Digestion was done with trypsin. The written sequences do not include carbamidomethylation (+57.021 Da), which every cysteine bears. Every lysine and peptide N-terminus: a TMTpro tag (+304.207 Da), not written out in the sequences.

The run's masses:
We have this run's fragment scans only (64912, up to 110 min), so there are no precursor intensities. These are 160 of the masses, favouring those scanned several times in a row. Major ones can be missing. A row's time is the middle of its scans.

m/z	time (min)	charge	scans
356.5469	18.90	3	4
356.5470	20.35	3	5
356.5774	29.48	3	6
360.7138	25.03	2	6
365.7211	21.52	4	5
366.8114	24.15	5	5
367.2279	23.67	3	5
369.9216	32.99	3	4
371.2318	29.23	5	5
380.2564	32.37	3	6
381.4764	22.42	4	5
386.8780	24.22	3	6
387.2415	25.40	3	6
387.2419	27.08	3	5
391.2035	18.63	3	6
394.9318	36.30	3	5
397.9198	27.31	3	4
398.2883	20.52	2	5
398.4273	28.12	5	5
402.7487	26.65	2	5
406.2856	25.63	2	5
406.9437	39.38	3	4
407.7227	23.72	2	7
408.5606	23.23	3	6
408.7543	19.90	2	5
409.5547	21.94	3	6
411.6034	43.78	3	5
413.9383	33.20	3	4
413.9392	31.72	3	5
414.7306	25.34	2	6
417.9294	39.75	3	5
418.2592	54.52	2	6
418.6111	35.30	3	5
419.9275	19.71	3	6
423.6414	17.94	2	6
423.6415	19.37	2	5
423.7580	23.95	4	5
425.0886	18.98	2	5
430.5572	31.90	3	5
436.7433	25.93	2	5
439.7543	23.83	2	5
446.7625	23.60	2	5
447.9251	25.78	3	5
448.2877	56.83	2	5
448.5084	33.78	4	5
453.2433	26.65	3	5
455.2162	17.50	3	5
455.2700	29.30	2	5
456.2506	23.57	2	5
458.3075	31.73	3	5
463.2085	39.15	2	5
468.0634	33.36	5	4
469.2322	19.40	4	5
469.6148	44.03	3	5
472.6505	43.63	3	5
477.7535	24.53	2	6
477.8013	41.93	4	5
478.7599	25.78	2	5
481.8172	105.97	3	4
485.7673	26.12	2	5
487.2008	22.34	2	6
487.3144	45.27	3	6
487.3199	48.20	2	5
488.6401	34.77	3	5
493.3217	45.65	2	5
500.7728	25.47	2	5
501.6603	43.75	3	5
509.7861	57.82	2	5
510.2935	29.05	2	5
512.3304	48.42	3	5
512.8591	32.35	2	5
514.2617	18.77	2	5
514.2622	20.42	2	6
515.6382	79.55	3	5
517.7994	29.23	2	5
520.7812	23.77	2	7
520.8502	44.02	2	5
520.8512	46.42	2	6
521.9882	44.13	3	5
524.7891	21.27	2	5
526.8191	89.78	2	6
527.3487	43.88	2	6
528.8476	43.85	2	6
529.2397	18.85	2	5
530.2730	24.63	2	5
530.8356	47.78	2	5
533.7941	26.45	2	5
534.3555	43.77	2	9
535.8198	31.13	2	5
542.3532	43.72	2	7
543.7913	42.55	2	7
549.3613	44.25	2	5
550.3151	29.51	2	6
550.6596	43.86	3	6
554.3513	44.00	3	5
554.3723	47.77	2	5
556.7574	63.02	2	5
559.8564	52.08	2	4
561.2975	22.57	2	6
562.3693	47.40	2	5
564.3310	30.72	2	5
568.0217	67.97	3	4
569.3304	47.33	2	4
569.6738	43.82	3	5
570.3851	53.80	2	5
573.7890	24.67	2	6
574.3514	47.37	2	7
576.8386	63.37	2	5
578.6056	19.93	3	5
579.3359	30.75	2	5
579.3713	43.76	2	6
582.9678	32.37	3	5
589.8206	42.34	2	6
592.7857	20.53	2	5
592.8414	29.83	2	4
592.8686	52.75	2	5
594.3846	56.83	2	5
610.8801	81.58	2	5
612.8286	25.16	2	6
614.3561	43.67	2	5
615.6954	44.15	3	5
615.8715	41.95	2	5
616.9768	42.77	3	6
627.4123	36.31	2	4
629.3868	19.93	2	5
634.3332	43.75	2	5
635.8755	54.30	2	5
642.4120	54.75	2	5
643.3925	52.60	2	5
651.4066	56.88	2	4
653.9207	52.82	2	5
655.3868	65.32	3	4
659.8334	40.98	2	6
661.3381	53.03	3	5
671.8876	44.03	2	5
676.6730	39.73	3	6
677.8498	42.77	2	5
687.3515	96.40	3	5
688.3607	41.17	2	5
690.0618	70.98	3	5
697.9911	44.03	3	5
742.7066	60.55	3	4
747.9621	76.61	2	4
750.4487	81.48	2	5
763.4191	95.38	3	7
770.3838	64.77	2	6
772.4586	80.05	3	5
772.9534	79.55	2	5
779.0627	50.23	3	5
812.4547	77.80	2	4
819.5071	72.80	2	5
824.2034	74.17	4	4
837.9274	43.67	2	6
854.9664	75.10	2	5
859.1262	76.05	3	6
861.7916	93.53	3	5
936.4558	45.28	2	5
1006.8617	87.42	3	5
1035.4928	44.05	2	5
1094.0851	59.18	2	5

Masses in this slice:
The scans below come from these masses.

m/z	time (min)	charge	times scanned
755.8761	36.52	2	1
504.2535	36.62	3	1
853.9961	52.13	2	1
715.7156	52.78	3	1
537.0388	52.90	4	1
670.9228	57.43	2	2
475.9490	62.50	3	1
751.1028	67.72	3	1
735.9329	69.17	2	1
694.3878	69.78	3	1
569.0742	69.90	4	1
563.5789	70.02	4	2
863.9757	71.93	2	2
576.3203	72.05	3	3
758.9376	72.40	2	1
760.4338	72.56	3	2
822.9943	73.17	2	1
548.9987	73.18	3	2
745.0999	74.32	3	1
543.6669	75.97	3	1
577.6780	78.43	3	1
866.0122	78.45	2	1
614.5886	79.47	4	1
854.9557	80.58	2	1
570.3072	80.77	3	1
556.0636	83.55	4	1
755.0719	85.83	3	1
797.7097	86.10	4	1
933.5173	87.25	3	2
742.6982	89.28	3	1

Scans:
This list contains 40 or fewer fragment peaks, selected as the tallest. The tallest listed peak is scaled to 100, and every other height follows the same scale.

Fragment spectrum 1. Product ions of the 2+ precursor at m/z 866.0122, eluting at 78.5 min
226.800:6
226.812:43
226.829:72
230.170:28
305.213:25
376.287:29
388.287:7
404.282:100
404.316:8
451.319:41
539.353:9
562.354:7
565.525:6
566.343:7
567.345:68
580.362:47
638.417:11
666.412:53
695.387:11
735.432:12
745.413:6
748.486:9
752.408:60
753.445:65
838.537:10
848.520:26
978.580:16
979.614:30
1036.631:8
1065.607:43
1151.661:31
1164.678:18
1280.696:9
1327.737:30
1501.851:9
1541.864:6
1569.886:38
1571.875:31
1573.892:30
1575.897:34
Leading candidate: VYVSILGDEK [confident, 99%]
Interpreted peaks: whole tag (305.213) | a1 (376.287) | b1 (404.282) | y1 (451.319) | a2 (539.353) | y2-H2O (562.354) | b2 (567.345) | y2 (580.362) | a3 (638.417) | b3 (666.412) | y3 (695.387) | b4-H2O (735.432) | y4 (752.408) | b4 (753.445) | b5-H2O (848.520) | y6 (978.580) | b6 (979.614) | b7 (1036.631) | y7 (1065.607) | b8 (1151.661) | y8 (1164.678) | b9 (1280.696) | y9 (1327.737)

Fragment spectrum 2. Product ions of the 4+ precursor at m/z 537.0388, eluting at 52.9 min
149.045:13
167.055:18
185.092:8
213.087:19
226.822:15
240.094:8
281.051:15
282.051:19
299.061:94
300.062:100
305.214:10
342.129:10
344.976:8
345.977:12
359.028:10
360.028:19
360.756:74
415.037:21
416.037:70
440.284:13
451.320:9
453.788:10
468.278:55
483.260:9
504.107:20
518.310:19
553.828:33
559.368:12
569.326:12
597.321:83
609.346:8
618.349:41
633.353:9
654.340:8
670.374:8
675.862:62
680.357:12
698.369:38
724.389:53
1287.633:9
Leading candidate: YETPDEAEADIRK [confident, 99%]
Interpreted peaks: internal PD-CO (185.092) | internal PD (213.087) | whole tag (305.214) | internal PDE (342.129) | y3^2+ (360.756) | a1 (440.284) | y1 (451.320) | y5^2+ (453.788) | b1 (468.278) | y10^3+ (483.260) | y6^2+ (518.310) | y7^2+ (553.828) | a2 (569.326) | b2 (597.321) | y8-H2O^2+ (609.346) | y8^2+ (618.349) | a3 (670.374) | y9^2+ (675.862) | b3-H2O (680.357) | b3 (698.369) | y10^2+ (724.389)

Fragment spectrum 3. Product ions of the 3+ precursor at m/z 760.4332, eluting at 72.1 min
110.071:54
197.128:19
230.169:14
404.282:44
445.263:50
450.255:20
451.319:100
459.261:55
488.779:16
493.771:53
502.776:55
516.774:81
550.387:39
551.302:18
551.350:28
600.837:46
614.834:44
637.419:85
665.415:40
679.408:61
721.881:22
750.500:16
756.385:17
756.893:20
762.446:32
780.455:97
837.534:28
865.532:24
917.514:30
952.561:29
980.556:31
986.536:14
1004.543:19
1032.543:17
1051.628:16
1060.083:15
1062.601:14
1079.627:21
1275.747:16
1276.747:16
Leading candidate: not identified

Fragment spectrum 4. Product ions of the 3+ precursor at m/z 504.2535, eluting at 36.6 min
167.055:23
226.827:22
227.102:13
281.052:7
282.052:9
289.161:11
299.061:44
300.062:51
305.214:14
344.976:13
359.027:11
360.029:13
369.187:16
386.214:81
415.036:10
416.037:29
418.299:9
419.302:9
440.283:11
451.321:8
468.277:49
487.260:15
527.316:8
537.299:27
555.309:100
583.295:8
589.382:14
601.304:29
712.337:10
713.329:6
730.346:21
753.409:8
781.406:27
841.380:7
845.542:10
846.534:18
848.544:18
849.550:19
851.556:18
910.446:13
Leading candidate: YSPEENTPGGR [confident, 99%]
Interpreted peaks: internal PE (227.102) | y3 (289.161) | whole tag (305.214) | y4-NH3 (369.187) | y4 (386.214) | a1 (440.283) | b1 (468.277) | y5 (487.260) | a2 (527.316) | b2-H2O (537.299) | b2 (555.309) | y6-H2O (583.295) | y6 (601.304) | y7-H2O (712.337) | y7 (730.346) | a4 (753.409) | b4 (781.406) | y8-H2O (841.380) | b5 (910.446)

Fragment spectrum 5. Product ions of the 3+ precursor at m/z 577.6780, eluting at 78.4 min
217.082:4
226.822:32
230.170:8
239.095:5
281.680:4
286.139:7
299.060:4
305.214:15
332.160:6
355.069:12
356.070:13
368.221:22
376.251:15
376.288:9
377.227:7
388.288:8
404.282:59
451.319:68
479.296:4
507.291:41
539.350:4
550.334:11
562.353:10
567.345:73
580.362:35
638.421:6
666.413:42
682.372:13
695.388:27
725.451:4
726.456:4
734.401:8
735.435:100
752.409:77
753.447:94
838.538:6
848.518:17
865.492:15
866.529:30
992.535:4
The same neutral mass as scan 1, in a different charge state and at about the same time. Shared peaks include scan 1's b1, b2, b3, b4, y1, y2, y3 and y4.
Leading candidate: VYVSILGDEK [confident, 99%]
Interpreted peaks: y2-H2O^2+ (281.680) | internal LGD (286.139) | whole tag (305.214) | a1 (376.288) | b1 (404.282) | y1 (451.319) | a2 (539.350) | y2-H2O (562.353) | b2 (567.345) | y2 (580.362) | a3 (638.421) | b3 (666.413) | y3 (695.388) | a4 (725.451) | y4-H2O (734.401) | b4-H2O (735.435) | y4 (752.409) | b4 (753.447) | a5 (838.538) | b5-H2O (848.518) | y5 (865.492) | b5 (866.529)

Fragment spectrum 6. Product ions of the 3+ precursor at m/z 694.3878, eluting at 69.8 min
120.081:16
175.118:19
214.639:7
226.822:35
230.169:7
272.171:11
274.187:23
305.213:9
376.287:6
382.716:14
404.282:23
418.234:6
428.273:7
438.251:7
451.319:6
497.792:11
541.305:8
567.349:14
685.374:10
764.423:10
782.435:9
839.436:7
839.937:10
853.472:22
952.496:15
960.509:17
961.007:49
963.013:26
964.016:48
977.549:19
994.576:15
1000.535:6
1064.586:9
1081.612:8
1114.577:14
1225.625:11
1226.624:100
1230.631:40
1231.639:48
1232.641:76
Leading candidate: VYQSAFSPNLLERPR [confident, 99%]
Interpreted peaks: imm(F) (120.081) | y1 (175.118) | y3^2+ (214.639) | y2 (272.171) | whole tag (305.213) | a1 (376.287) | b1 (404.282) | y3 (428.273) | y8^2+ (497.792) | y9^2+ (541.305) | b2 (567.349) | b4-H2O (764.423) | b4 (782.435) | y14^2+ (839.436) | y14^2+ isotope (839.937) | b5 (853.472) | y8-NH3 (977.549) | y8 (994.576) | b6 (1000.535) | y9-NH3 (1064.586) | y9 (1081.612)

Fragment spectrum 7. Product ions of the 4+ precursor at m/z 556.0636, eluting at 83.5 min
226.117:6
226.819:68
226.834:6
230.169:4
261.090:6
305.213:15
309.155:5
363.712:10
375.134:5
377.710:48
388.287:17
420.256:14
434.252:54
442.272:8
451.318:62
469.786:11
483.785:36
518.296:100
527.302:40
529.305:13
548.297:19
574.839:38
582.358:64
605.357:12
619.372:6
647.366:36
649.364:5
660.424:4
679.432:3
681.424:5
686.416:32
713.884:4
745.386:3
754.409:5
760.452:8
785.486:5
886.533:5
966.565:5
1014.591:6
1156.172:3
Leading candidate: HSPQLVSIMENVMK [confident, 99%]
Interpreted peaks: internal PQ (226.117) | internal ME (261.090) | whole tag (305.213) | internal MEN (375.134) | b4^2+ (377.710) | b5^2+ (434.252) | b1 (442.272) | y1 (451.318) | b6^2+ (483.785) | b7-H2O^2+ (518.296) | b7^2+ (527.302) | b2 (529.305) | b8-H2O^2+ (574.839) | y2 (582.358) | b9^2+ (649.364) | y3 (681.424) | b10^2+ (713.884) | b4 (754.409) | b6 (966.565)

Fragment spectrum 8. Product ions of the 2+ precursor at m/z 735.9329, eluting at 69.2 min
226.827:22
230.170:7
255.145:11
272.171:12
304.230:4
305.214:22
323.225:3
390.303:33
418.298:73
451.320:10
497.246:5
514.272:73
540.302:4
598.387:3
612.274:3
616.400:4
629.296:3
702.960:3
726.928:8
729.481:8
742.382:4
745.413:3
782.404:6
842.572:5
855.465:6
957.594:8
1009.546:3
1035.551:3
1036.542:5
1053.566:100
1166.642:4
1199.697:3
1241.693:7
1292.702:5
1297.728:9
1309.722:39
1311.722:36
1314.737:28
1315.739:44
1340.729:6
Leading candidate: LPTLIDNQPR [confident, 99%]
Interpreted peaks: y2-NH3 (255.145) | y2 (272.171) | whole tag (305.214) | a1 (390.303) | b1 (418.298) | y4-NH3 (497.246) | y4 (514.272) | internal PTLID (540.302) | b3-H2O (598.387) | y5-NH3 (612.274) | b3 (616.400) | y5 (629.296) | prec-H2O^2+ (726.928) | b4 (729.481) | y6 (742.382) | b5 (842.572) | y7 (855.465) | b6 (957.594) | y9-H2O (1035.551) | y9-NH3 (1036.542) | y9 (1053.566) | b8 (1199.697)

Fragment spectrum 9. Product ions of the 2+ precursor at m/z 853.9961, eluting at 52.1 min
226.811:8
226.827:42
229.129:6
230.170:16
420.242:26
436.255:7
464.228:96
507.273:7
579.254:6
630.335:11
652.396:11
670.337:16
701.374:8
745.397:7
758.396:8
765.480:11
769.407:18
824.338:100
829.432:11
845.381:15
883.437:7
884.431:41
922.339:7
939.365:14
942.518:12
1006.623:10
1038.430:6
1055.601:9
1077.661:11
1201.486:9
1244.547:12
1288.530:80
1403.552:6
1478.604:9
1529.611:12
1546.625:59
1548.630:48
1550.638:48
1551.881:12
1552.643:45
Leading candidate: MGHAGAIISGGK [fairly confident, 90%]
Interpreted peaks: b1 (436.255) | b3 (630.335) | y4 (652.396) | b4 (701.374) | b5 (758.396) | y5 (765.480) | b6 (829.432) | b7 (942.518) | y8 (1006.623) | b8 (1055.601) | y9 (1077.661)
Likely also present: DSYVDMNDSMAR (2+), giving y4 (464.228) | b2 (507.273) | y5 (579.254) | b3 (670.337) | b4 (769.407) | y7 (824.338) | b5 (884.431) | y8 (939.365) | y9 (1038.430) | b8 (1244.547) | y11 (1288.530)

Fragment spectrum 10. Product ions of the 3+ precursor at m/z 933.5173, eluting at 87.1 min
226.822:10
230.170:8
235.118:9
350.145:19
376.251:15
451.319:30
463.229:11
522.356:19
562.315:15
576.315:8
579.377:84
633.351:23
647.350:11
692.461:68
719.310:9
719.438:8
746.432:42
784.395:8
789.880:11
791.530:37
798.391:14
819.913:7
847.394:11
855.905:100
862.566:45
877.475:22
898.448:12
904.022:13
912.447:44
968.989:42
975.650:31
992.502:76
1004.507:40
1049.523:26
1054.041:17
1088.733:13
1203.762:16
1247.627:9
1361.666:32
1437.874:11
Leading candidate: AGEALMDGPTNPHDILAVLGAK [confident, 99%]
Interpreted peaks: internal PH (235.118) | internal PHD (350.145) | b1 (376.251) | y1 (451.319) | internal PHDI (463.229) | y2 (522.356) | b3 (562.315) | internal PHDIL (576.315) | y3 (579.377) | b4 (633.351) | internal PHDILA (647.350) | y4 (692.461) | y11^2+ (719.438) | b5 (746.432) | b13-NH3^2+ (789.880) | y5 (791.530) | b13^2+ (798.391) | b14-NH3^2+ (847.394) | b14^2+ (855.905) | y6 (862.566) | b6 (877.475) | y15^2+ (904.022) | b15^2+ (912.447) | b16^2+ (968.989) | y7 (975.650) | b7 (992.502) | b17^2+ (1004.507) | b8 (1049.523) | b18^2+ (1054.041) | y8 (1088.733) | y9 (1203.762) | b10 (1247.627) | b11 (1361.666) | y11 (1437.874)

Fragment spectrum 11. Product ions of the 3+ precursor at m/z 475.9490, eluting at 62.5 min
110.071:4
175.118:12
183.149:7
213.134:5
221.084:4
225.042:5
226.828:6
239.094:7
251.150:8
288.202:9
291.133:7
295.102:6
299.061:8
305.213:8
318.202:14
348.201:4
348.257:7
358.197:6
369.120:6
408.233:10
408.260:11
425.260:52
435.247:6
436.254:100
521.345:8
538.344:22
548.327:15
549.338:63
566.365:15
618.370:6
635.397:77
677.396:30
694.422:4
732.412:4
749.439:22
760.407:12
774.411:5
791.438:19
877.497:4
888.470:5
Leading candidate: MLQNPIHLR [confident, 99%]
Interpreted peaks: imm(H) (110.071) | y1 (175.118) | y3^2+ (213.134) | internal IH (251.150) | y2 (288.202) | whole tag (305.213) | y5^2+ (318.202) | internal PIH (348.201) | y3-NH3 (408.233) | a1 (408.260) | y3 (425.260) | b1 (436.254) | a2 (521.345) | y4 (538.344) | b2 (549.338) | y5-NH3 (618.370) | y5 (635.397) | b3 (677.396) | y6-NH3 (732.412) | y6 (749.439) | b4-NH3 (774.411) | b4 (791.438) | y7 (877.497)

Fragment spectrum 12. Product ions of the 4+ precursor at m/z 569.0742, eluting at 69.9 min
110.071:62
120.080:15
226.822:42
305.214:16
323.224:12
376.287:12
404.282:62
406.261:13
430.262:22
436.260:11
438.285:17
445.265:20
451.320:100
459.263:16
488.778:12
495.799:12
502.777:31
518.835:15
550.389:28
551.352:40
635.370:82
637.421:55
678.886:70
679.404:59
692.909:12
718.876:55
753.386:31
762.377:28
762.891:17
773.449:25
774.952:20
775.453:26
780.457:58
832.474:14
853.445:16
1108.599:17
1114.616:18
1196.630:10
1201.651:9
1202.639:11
Leading candidate: VFQTHSPVVDSISVK, carrying a sodium ion in place of a proton (+21.982 Da) at an undetermined site [fairly confident, 90%]
Interpreted peaks: imm(H) (110.071) | imm(F) (120.080) | whole tag (305.214) | a1 (376.287) | b1 (404.282) | y1 (451.320) | b5^2+ (459.263) | b6^2+ (502.777) | y2 (550.389) | b2 (551.352) | y9^2+ (635.370) | y3 (637.421) | y10^2+ (678.886) | b3 (679.404) | b10^2+ (718.876) | b11-H2O^2+ (753.386) | b4 (780.457) | b13-H2O^2+ (853.445)

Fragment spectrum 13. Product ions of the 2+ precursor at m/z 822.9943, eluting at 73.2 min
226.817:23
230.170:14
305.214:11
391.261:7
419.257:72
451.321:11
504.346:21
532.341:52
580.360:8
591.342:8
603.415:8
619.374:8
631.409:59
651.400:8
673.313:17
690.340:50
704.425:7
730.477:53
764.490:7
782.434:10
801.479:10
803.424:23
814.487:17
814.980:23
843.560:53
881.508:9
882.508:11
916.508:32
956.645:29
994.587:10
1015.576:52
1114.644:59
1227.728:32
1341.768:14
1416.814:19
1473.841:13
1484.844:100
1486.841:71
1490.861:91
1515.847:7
Leading candidate: NLSYVLAEK [confident, 99%]
Interpreted peaks: whole tag (305.214) | a1 (391.261) | b1 (419.257) | y1 (451.321) | a2 (504.346) | b2 (532.341) | y2 (580.360) | b3 (619.374) | y3 (651.400) | y4 (764.490) | b4 (782.434) | prec-NH3^2+ (814.487) | b5 (881.508) | b6 (994.587)

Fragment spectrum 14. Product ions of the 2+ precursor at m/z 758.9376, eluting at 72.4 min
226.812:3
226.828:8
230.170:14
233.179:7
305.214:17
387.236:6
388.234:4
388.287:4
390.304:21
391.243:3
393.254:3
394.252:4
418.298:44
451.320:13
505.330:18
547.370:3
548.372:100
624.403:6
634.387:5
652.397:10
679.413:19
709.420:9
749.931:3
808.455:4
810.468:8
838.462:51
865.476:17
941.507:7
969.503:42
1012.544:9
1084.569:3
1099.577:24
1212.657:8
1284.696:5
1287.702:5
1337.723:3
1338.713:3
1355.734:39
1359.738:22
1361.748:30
Leading candidate: ISFGEMPK [confident, 99%]
Interpreted peaks: whole tag (305.214) | a1 (390.304) | b1 (418.298) | y1 (451.320) | b2 (505.330) | y2 (548.372) | a3 (624.403) | b3-H2O (634.387) | b3 (652.397) | y3 (679.413) | b4 (709.420) | prec-H2O^2+ (749.931) | y4 (808.455) | a5 (810.468) | b5 (838.462) | y5 (865.476) | a6 (941.507) | b6 (969.503) | y6 (1012.544) | y7 (1099.577)

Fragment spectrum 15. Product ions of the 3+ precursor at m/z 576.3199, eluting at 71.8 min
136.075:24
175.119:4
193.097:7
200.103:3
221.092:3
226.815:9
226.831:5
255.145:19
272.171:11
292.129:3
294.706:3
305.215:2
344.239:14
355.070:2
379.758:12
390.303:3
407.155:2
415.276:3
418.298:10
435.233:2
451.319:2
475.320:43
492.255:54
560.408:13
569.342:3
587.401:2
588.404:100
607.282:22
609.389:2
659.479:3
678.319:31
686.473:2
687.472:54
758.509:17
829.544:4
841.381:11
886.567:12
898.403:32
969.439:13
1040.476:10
Leading candidate: IGIVAAGYADGYPR [confident, 99%]
Interpreted peaks: imm(Y) (136.075) | y1 (175.119) | internal GY-CO (193.097) | internal AAG (200.103) | internal GY (221.092) | y2-NH3 (255.145) | y2 (272.171) | internal AGY (292.129) | whole tag (305.215) | a1 (390.303) | internal GYAD (407.155) | b1 (418.298) | y3 (435.233) | b2 (475.320) | y4 (492.255) | a3 (560.408) | b3 (588.404) | y5 (607.282) | a4 (659.479) | y6 (678.319) | b4 (687.472) | b5 (758.509) | b6 (829.544) | y7 (841.381) | b7 (886.567) | y8 (898.403) | y9 (969.439) | y10 (1040.476)

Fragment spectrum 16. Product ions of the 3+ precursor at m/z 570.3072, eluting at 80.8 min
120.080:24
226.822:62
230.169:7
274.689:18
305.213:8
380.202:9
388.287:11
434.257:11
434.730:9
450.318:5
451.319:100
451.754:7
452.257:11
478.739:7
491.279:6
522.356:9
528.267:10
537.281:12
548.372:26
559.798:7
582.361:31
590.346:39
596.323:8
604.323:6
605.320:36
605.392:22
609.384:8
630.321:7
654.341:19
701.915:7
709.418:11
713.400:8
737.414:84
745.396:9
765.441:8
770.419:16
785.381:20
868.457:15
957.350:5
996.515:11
Leading candidate: EVGFMAGMMK [confident, 98%]
Interpreted peaks: imm(F) (120.080) | whole tag (305.213) | b1 (434.257) | y1 (451.319) | y2 (582.361) | b3 (590.346) | a4 (709.418) | y3 (713.400) | b4 (737.414) | y4 (770.419) | b5 (868.457) | b7 (996.515)

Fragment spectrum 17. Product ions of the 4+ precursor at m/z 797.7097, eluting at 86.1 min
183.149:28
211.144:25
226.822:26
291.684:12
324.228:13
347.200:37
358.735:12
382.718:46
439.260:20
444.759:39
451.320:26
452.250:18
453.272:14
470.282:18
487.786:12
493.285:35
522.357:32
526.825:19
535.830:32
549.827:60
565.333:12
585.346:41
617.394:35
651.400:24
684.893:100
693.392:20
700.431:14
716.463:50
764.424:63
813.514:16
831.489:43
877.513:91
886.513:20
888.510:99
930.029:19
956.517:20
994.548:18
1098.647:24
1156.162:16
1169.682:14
Leading candidate: M[Oxidation]LQALPLIESGAADKFNLEAK [confident, 99%]
Interpreted peaks: internal LPL (324.228) | y1 (451.320) | b1 (452.250) | internal PLIE (453.272) | y2 (522.357) | b2 (565.333) | y3 (651.400) | b3 (693.392) | b4-CH4SO (700.431) | b4 (764.424) | b5-CH4SO (813.514) | b5 (877.513) | y11^2+ (886.513) | y12^2+ (930.029) | y13^2+ (994.548) | y16^2+ (1156.162)

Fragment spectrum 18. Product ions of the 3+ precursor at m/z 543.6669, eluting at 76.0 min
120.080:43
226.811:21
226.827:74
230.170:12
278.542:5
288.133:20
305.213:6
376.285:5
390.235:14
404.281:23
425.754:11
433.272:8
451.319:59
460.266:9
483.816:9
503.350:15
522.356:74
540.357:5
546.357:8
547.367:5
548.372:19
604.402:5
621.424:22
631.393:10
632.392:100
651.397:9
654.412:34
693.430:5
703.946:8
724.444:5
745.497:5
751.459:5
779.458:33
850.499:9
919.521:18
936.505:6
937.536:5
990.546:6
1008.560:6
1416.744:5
Leading candidate: VVEFASAVAK [confident, 99%]
Interpreted peaks: imm(F) (120.080) | whole tag (305.213) | a1 (376.285) | b1 (404.281) | y1 (451.319) | b2 (503.350) | y2 (522.356) | a3 (604.402) | y3 (621.424) | b3 (632.392) | b4 (779.458) | b5 (850.499) | b6-H2O (919.521) | b6 (937.536) | b7-H2O (990.546) | b7 (1008.560)

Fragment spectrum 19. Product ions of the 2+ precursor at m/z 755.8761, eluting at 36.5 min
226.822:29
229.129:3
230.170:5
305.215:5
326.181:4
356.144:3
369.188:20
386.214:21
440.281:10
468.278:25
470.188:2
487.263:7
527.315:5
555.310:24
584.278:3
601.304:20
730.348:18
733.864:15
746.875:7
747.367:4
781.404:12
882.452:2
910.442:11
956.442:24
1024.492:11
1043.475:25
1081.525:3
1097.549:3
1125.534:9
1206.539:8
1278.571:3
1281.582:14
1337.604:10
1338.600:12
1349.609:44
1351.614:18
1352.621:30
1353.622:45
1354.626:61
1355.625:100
The same neutral mass as scan 4, in a different charge state and at about the same time. Recurring here: scan 4's b1, b2, b4, b5, y4, y5, y6 and y7.
Leading candidate: YSPEENTPGGR [confident, 99%]
Interpreted peaks: whole tag (305.215) | internal PEE (356.144) | y4-NH3 (369.188) | y4 (386.214) | a1 (440.281) | b1 (468.278) | internal PEEN (470.188) | y5 (487.263) | a2 (527.315) | b2 (555.310) | y6-NH3 (584.278) | y6 (601.304) | y7 (730.348) | prec-H2O^2+ (746.875) | prec-NH3^2+ (747.367) | b4 (781.404) | a5 (882.452) | b5 (910.442) | y9 (956.442) | b6 (1024.492) | y10 (1043.475) | a7 (1097.549) | b7 (1125.534)

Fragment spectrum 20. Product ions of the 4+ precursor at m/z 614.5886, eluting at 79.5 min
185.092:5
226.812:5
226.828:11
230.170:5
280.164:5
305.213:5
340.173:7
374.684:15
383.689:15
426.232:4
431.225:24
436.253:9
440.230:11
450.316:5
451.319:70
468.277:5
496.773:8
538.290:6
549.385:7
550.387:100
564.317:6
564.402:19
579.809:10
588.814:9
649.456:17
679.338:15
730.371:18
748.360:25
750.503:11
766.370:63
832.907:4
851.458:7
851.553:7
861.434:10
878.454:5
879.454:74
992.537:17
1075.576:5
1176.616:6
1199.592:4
Leading candidate: YFDMPLQHVNDQVLK [fairly confident, 90%]
Interpreted peaks: whole tag (305.213) | y1 (451.319) | b1 (468.277) | y2 (564.402) | b3 (730.371) | b11^2+ (832.907)
Likely also present: MQDSILTTVVK (3+), giving y2 (550.387) | y3 (649.456) | b3 (679.338) | y4 (750.503) | b4 (766.370) | y5 (851.553) | b5 (879.454) | b6 (992.537)

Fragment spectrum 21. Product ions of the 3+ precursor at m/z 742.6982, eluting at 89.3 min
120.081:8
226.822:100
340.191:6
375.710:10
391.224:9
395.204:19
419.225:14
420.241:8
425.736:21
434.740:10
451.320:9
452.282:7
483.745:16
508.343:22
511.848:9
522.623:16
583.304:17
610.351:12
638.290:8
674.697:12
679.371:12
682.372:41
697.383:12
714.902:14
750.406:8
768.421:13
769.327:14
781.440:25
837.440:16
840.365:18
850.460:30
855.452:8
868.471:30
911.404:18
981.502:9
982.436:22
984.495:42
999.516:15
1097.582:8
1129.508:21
Leading candidate: FSASASEIFAAAMQDYGR [confident, 99%]
Interpreted peaks: imm(F) (120.081) | y3 (395.204) | b1 (452.282) | b3 (610.351) | y5 (638.290) | b4-H2O (679.371) | b4 (697.383) | b5-H2O (750.406) | b5 (768.421) | y6 (769.327) | b6-H2O (837.440) | y7 (840.365) | b6 (855.452) | y8 (911.404) | y9 (982.436) | b7 (984.495) | b8 (1097.582) | y10 (1129.508)

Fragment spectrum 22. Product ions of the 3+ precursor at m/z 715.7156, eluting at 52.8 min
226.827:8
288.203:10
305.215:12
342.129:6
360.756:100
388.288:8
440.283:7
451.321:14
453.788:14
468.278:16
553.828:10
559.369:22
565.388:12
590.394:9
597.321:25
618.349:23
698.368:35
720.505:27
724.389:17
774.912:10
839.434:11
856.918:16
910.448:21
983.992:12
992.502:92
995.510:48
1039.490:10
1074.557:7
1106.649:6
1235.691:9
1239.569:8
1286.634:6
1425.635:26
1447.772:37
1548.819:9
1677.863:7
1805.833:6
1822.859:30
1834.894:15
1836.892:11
The same neutral mass as scan 2, in a different charge state and at about the same time. Shared peaks include scan 2's b2, b3, y1, y3^2+, y5^2+, y7^2+, y8^2+ and y10^2+.
Leading candidate: YETPDEAEADIRK [confident, 99%]
Interpreted peaks: whole tag (305.215) | internal PDE (342.129) | y3^2+ (360.756) | a1 (440.283) | y1 (451.321) | y5^2+ (453.788) | b1 (468.278) | y7^2+ (553.828) | y2-NH3 (590.394) | b2 (597.321) | y8^2+ (618.349) | b3 (698.368) | y3 (720.505) | y10^2+ (724.389) | y11^2+ (774.912) | y12^2+ (839.434) | b5 (910.448) | b6 (1039.490) | y7 (1106.649) | y8 (1235.691) | b8 (1239.569) | b10 (1425.635) | y10 (1447.772) | y11 (1548.819) | y12 (1677.863)

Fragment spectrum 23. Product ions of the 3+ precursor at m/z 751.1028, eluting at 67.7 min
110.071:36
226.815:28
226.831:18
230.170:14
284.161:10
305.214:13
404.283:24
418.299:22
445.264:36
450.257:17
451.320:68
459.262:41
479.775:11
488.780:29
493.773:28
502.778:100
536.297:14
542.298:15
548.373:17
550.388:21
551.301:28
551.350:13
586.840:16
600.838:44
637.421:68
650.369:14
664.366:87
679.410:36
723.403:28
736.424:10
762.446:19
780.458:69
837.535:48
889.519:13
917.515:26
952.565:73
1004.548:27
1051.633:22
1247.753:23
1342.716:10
Relative to scan 12, the neutral mass is about 21.98 Da lighter. The peaks in common include scan 12's b2, b3, b4, b5^2+, b6^2+, y1, y2 and y3.
Leading candidate: VFQTHSPVVDSISVK [confident, 99%]
Interpreted peaks: imm(H) (110.071) | internal SPV (284.161) | whole tag (305.214) | b1 (404.283) | b5-H2O^2+ (450.257) | y1 (451.320) | b5^2+ (459.262) | b6-H2O^2+ (493.773) | b6^2+ (502.778) | b7-H2O^2+ (542.298) | y2 (550.388) | b7^2+ (551.301) | b2 (551.350) | b8^2+ (600.838) | y3 (637.421) | b9^2+ (650.369) | b3 (679.410) | y11^2+ (736.424) | b4-H2O (762.446) | b4 (780.458) | y5 (837.535) | a5 (889.519) | b5 (917.515) | y6 (952.565) | b6 (1004.548) | y7 (1051.633) | y9 (1247.753)

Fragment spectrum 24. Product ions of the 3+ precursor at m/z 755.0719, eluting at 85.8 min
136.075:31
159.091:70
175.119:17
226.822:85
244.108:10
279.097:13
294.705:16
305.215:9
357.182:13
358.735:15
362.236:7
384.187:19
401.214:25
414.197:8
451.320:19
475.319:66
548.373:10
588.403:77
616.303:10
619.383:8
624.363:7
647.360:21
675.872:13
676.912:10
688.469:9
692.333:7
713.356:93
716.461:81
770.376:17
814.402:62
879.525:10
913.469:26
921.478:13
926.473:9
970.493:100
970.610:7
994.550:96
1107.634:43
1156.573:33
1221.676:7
Leading candidate: GLLQYDLWGVTPSQPER [confident, 99%]
Interpreted peaks: imm(Y) (136.075) | imm(W) (159.091) | y1 (175.119) | internal WG (244.108) | internal YD (279.097) | whole tag (305.215) | y6^2+ (357.182) | b1 (362.236) | y3-NH3 (384.187) | y3 (401.214) | internal TPSQ (414.197) | b2 (475.319) | b3 (588.403) | y5 (616.303) | a4 (688.469) | y6 (713.356) | b4 (716.461) | y7 (814.402) | b5 (879.525) | y8 (913.469) | y9 (970.493) | b6 (994.550) | b7 (1107.634) | y10 (1156.573)

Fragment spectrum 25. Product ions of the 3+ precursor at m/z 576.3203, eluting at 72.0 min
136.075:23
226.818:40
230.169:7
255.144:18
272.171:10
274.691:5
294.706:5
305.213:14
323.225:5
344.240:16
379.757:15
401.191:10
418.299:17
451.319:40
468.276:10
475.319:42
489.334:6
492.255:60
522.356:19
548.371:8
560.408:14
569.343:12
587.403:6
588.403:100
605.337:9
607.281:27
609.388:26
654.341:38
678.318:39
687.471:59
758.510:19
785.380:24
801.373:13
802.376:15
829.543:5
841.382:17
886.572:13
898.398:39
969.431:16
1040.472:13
Same precursor as scan 15 and at about the same time. Shared peaks include scan 15's y2, y4, y5, y6, y7, y8, y9 and y10.
Leading candidate: IGIVAAGYADGYPR [confident, 99%]
Interpreted peaks: imm(Y) (136.075) | y2-NH3 (255.144) | y2 (272.171) | whole tag (305.213) | b1 (418.299) | b2 (475.319) | y4 (492.255) | a3 (560.408) | b3 (588.403) | y5 (607.281) | y6 (678.318) | b4 (687.471) | b5 (758.510) | b6 (829.543) | y7 (841.382) | b7 (886.572) | y8 (898.398) | y9 (969.431) | y10 (1040.472)

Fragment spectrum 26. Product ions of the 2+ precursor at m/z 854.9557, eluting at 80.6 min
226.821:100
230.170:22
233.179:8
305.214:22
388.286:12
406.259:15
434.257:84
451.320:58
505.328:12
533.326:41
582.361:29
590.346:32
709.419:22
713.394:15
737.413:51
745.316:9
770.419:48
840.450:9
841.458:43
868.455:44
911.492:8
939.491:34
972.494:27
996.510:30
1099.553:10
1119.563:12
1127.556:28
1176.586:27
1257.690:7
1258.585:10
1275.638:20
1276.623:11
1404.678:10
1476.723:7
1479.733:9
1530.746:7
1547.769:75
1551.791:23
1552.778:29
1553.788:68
Same neutral mass as scan 16, at another charge and at about the same time. The peaks in common include that scan's b3, b4, b5, b7, y1, y2, y3 and y4.
Leading candidate: EVGFMAGMMK [confident, 99%]
Interpreted peaks: whole tag (305.214) | a1 (406.259) | b1 (434.257) | y1 (451.320) | a2 (505.328) | b2 (533.326) | y2 (582.361) | b3 (590.346) | a4 (709.419) | y3 (713.394) | b4 (737.413) | y4 (770.419) | y5 (841.458) | b5 (868.455) | a6 (911.492) | b6 (939.491) | y6 (972.494) | b7 (996.510) | a8 (1099.553) | y7 (1119.563) | b8 (1127.556) | y8 (1176.586) | b9 (1258.585)

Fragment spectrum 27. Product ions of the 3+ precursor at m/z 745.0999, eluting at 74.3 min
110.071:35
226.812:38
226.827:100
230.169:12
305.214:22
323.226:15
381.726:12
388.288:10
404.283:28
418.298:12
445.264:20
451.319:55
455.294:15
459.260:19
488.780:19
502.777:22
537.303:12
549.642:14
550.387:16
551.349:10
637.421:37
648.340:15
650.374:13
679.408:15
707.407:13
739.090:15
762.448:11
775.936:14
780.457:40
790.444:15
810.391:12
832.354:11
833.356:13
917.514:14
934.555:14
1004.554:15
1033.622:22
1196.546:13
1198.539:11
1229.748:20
Against scan 23, this peptide measures about 18.01 Da lighter. The peaks in common include scan 23's b5, b5^2+, b6, b6^2+, b9^2+, y1, y2 and y3. Shifted by that mass: that scan's y6 to 934.555, y7 to 1033.622, y9 to 1229.748.
Leading candidate: VFQTHSPVVD[Dehydrated]SISVK [tentative, 55%]; or VFQTHSPVVDS[Dehydrated]ISVK [doubtful, 35%]
Interpreted peaks (top candidate): imm(H) (110.071) | whole tag (305.214) | b1 (404.283) | y1 (451.319) | b5^2+ (459.260) | b6^2+ (502.777) | y2 (550.387) | b2 (551.349) | y3 (637.421) | b9^2+ (650.374) | b3 (679.408) | prec-H2O^3+ (739.090) | b4-H2O (762.448) | b4 (780.457) | b5 (917.514) | y6 (934.555) | b6 (1004.554) | y7 (1033.622) | y9 (1229.748)

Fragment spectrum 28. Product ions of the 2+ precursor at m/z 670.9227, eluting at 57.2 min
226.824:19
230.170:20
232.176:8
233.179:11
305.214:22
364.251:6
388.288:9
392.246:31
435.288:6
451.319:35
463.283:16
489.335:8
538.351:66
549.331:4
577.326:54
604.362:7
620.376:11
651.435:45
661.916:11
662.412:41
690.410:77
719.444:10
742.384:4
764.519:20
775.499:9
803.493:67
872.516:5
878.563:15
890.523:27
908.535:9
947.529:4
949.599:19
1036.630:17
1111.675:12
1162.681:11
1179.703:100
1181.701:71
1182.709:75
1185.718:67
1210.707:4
Leading candidate: SANLLSK [confident, 99%]
Interpreted peaks: whole tag (305.214) | a1 (364.251) | b1 (392.246) | a2 (435.288) | y1 (451.319) | b2 (463.283) | y2 (538.351) | a3 (549.331) | b3 (577.326) | y3 (651.435) | prec-H2O^2+ (661.916) | prec-NH3^2+ (662.412) | b4 (690.410) | y4 (764.519) | a5 (775.499) | b5 (803.493) | b6-H2O (872.516) | y5 (878.563) | b6 (890.523) | y6 (949.599)

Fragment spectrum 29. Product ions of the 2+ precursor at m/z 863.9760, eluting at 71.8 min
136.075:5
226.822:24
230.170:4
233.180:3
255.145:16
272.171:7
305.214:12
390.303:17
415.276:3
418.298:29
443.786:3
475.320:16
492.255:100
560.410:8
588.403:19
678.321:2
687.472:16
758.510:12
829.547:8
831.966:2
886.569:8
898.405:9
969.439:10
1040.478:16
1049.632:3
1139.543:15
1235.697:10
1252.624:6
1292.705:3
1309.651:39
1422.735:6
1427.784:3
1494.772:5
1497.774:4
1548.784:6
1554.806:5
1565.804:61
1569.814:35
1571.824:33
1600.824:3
Same neutral mass as scan 15, at another charge and at about the same time. The peaks in common include scan 15's b6, b7, y2, y4, y6, y8, y9 and y10.
Leading candidate: IGIVAAGYADGYPR [confident, 99%]
Interpreted peaks: imm(Y) (136.075) | y2-NH3 (255.145) | y2 (272.171) | whole tag (305.214) | a1 (390.303) | b1 (418.298) | b2 (475.320) | y4 (492.255) | a3 (560.410) | b3 (588.403) | y6 (678.321) | b4 (687.472) | b5 (758.510) | b6 (829.547) | b7 (886.569) | y8 (898.405) | y9 (969.439) | y10 (1040.478) | b8 (1049.632) | y11 (1139.543) | b10 (1235.697) | y12 (1252.624) | b11 (1292.705) | y13 (1309.651)

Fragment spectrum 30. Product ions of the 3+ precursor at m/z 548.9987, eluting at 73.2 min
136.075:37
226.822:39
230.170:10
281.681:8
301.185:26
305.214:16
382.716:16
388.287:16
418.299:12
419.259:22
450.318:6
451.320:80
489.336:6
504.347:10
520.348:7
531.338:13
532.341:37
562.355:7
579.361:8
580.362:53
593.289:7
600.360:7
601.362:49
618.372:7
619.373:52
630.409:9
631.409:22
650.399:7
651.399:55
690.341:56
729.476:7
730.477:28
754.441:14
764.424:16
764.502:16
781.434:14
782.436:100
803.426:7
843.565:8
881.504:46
Same neutral mass as scan 13, in a different charge state and at about the same time. Shared peaks include that scan's b1, b2, b3, b4, b5, y1, y2 and y3.
Leading candidate: NLSYVLAEK [confident, 99%]
Interpreted peaks: imm(Y) (136.075) | y2-H2O^2+ (281.681) | whole tag (305.214) | b1 (419.259) | y1 (451.320) | a2 (504.347) | b2 (532.341) | y2-H2O (562.355) | y2 (580.362) | b3-H2O (601.362) | b3 (619.373) | y3 (651.399) | a4 (754.441) | b4-H2O (764.424) | b4 (782.436) | b5 (881.504)

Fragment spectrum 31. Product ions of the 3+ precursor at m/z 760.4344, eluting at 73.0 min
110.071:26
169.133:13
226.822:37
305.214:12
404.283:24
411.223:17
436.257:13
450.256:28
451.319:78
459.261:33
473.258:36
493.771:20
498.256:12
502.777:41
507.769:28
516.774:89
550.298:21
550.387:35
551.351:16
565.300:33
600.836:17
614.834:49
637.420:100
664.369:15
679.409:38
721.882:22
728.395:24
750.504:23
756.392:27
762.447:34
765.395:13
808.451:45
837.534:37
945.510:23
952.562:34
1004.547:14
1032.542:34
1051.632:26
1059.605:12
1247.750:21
Against scan 23, the neutral mass is about 27.99 Da heavier. Shared peaks include scan 23's b3, y1, y2, y3, y5, y6, y7 and y9. Shifted by that mass, divided by the ion's charge: that scan's b4 to 808.451, b5 to 945.510, b5^2+ to 473.258, b6 to 1032.542, b6^2+ to 516.774.
Leading candidate: VFQT[Formyl]HSPVVDSISVK [fairly confident, 90%]
Interpreted peaks: imm(H) (110.071) | whole tag (305.214) | b1 (404.283) | internal PVVD (411.223) | y1 (451.319) | b5^2+ (473.258) | internal PVVDS (498.256) | b6-H2O^2+ (507.769) | b6^2+ (516.774) | y2 (550.387) | b2 (551.351) | b7^2+ (565.300) | b8^2+ (614.834) | y3 (637.420) | b9^2+ (664.369) | b3 (679.409) | b10^2+ (721.882) | y4 (750.504) | b11-H2O^2+ (756.392) | b11^2+ (765.395) | b4 (808.451) | y5 (837.534) | b5 (945.510) | y6 (952.562) | a6 (1004.547) | b6 (1032.542) | y7 (1051.632) | y9 (1247.750)

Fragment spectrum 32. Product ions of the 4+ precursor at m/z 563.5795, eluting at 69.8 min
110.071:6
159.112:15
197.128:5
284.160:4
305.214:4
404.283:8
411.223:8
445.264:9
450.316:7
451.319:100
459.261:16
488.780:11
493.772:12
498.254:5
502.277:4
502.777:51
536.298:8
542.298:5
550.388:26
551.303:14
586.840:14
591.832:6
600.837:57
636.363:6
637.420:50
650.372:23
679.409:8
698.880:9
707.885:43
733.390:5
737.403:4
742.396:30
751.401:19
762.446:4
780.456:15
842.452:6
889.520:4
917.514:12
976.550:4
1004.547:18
Same neutral mass as scan 23, in a different charge state, but 2 min later. Recurring here: scan 23's b6, b6^2+, b7^2+, b8^2+, b9^2+, y1, y2 and y3.
Leading candidate: VFQTHSPVVDSISVK [confident, 99%]
Interpreted peaks: imm(H) (110.071) | internal PV (197.128) | internal SPV (284.160) | whole tag (305.214) | b1 (404.283) | internal PVVD (411.223) | y1 (451.319) | b5^2+ (459.261) | b6-H2O^2+ (493.772) | internal PVVDS (498.254) | b6^2+ (502.777) | b7-H2O^2+ (542.298) | y2 (550.388) | b7^2+ (551.303) | b8-H2O^2+ (591.832) | b8^2+ (600.837) | y3 (637.420) | b9^2+ (650.372) | b3 (679.409) | b10-H2O^2+ (698.880) | b10^2+ (707.885) | b11-H2O^2+ (742.396) | b11^2+ (751.401) | b4-H2O (762.446) | b4 (780.456) | b13-H2O^2+ (842.452) | a5 (889.520) | b5 (917.514) | a6 (976.550) | b6 (1004.547)

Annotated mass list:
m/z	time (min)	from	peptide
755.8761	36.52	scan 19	YSPEENTPGGR
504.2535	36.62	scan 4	YSPEENTPGGR
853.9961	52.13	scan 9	MGHAGAIISGGK
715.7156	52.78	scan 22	YETPDEAEADIRK
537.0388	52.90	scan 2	YETPDEAEADIRK
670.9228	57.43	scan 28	SANLLSK
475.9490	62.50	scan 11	MLQNPIHLR
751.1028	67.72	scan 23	VFQTHSPVVDSISVK
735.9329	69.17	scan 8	LPTLIDNQPR
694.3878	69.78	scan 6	VYQSAFSPNLLERPR
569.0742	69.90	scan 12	VFQTHSPVVDSISVK with a sodium ion in place of a proton (+21.982 Da); the site is not settled
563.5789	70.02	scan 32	VFQTHSPVVDSISVK
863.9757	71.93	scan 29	IGIVAAGYADGYPR
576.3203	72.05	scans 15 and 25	IGIVAAGYADGYPR
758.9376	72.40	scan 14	ISFGEMPK
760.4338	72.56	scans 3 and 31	VFQT[Formyl]HSPVVDSISVK
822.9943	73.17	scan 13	NLSYVLAEK
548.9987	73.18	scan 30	NLSYVLAEK
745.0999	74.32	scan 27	VFQTHSPVVD[Dehydrated]SISVK (site uncertain)
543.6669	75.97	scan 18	VVEFASAVAK
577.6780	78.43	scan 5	VYVSILGDEK
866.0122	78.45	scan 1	VYVSILGDEK
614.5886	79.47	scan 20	YFDMPLQHVNDQVLK
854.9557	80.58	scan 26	EVGFMAGMMK
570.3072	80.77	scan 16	EVGFMAGMMK
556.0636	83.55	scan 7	HSPQLVSIMENVMK
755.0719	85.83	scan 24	GLLQYDLWGVTPSQPER
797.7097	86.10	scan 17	M[Oxidation]LQALPLIESGAADKFNLEAK
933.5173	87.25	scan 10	AGEALMDGPTNPHDILAVLGAK
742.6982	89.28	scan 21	FSASASEIFAAAMQDYGR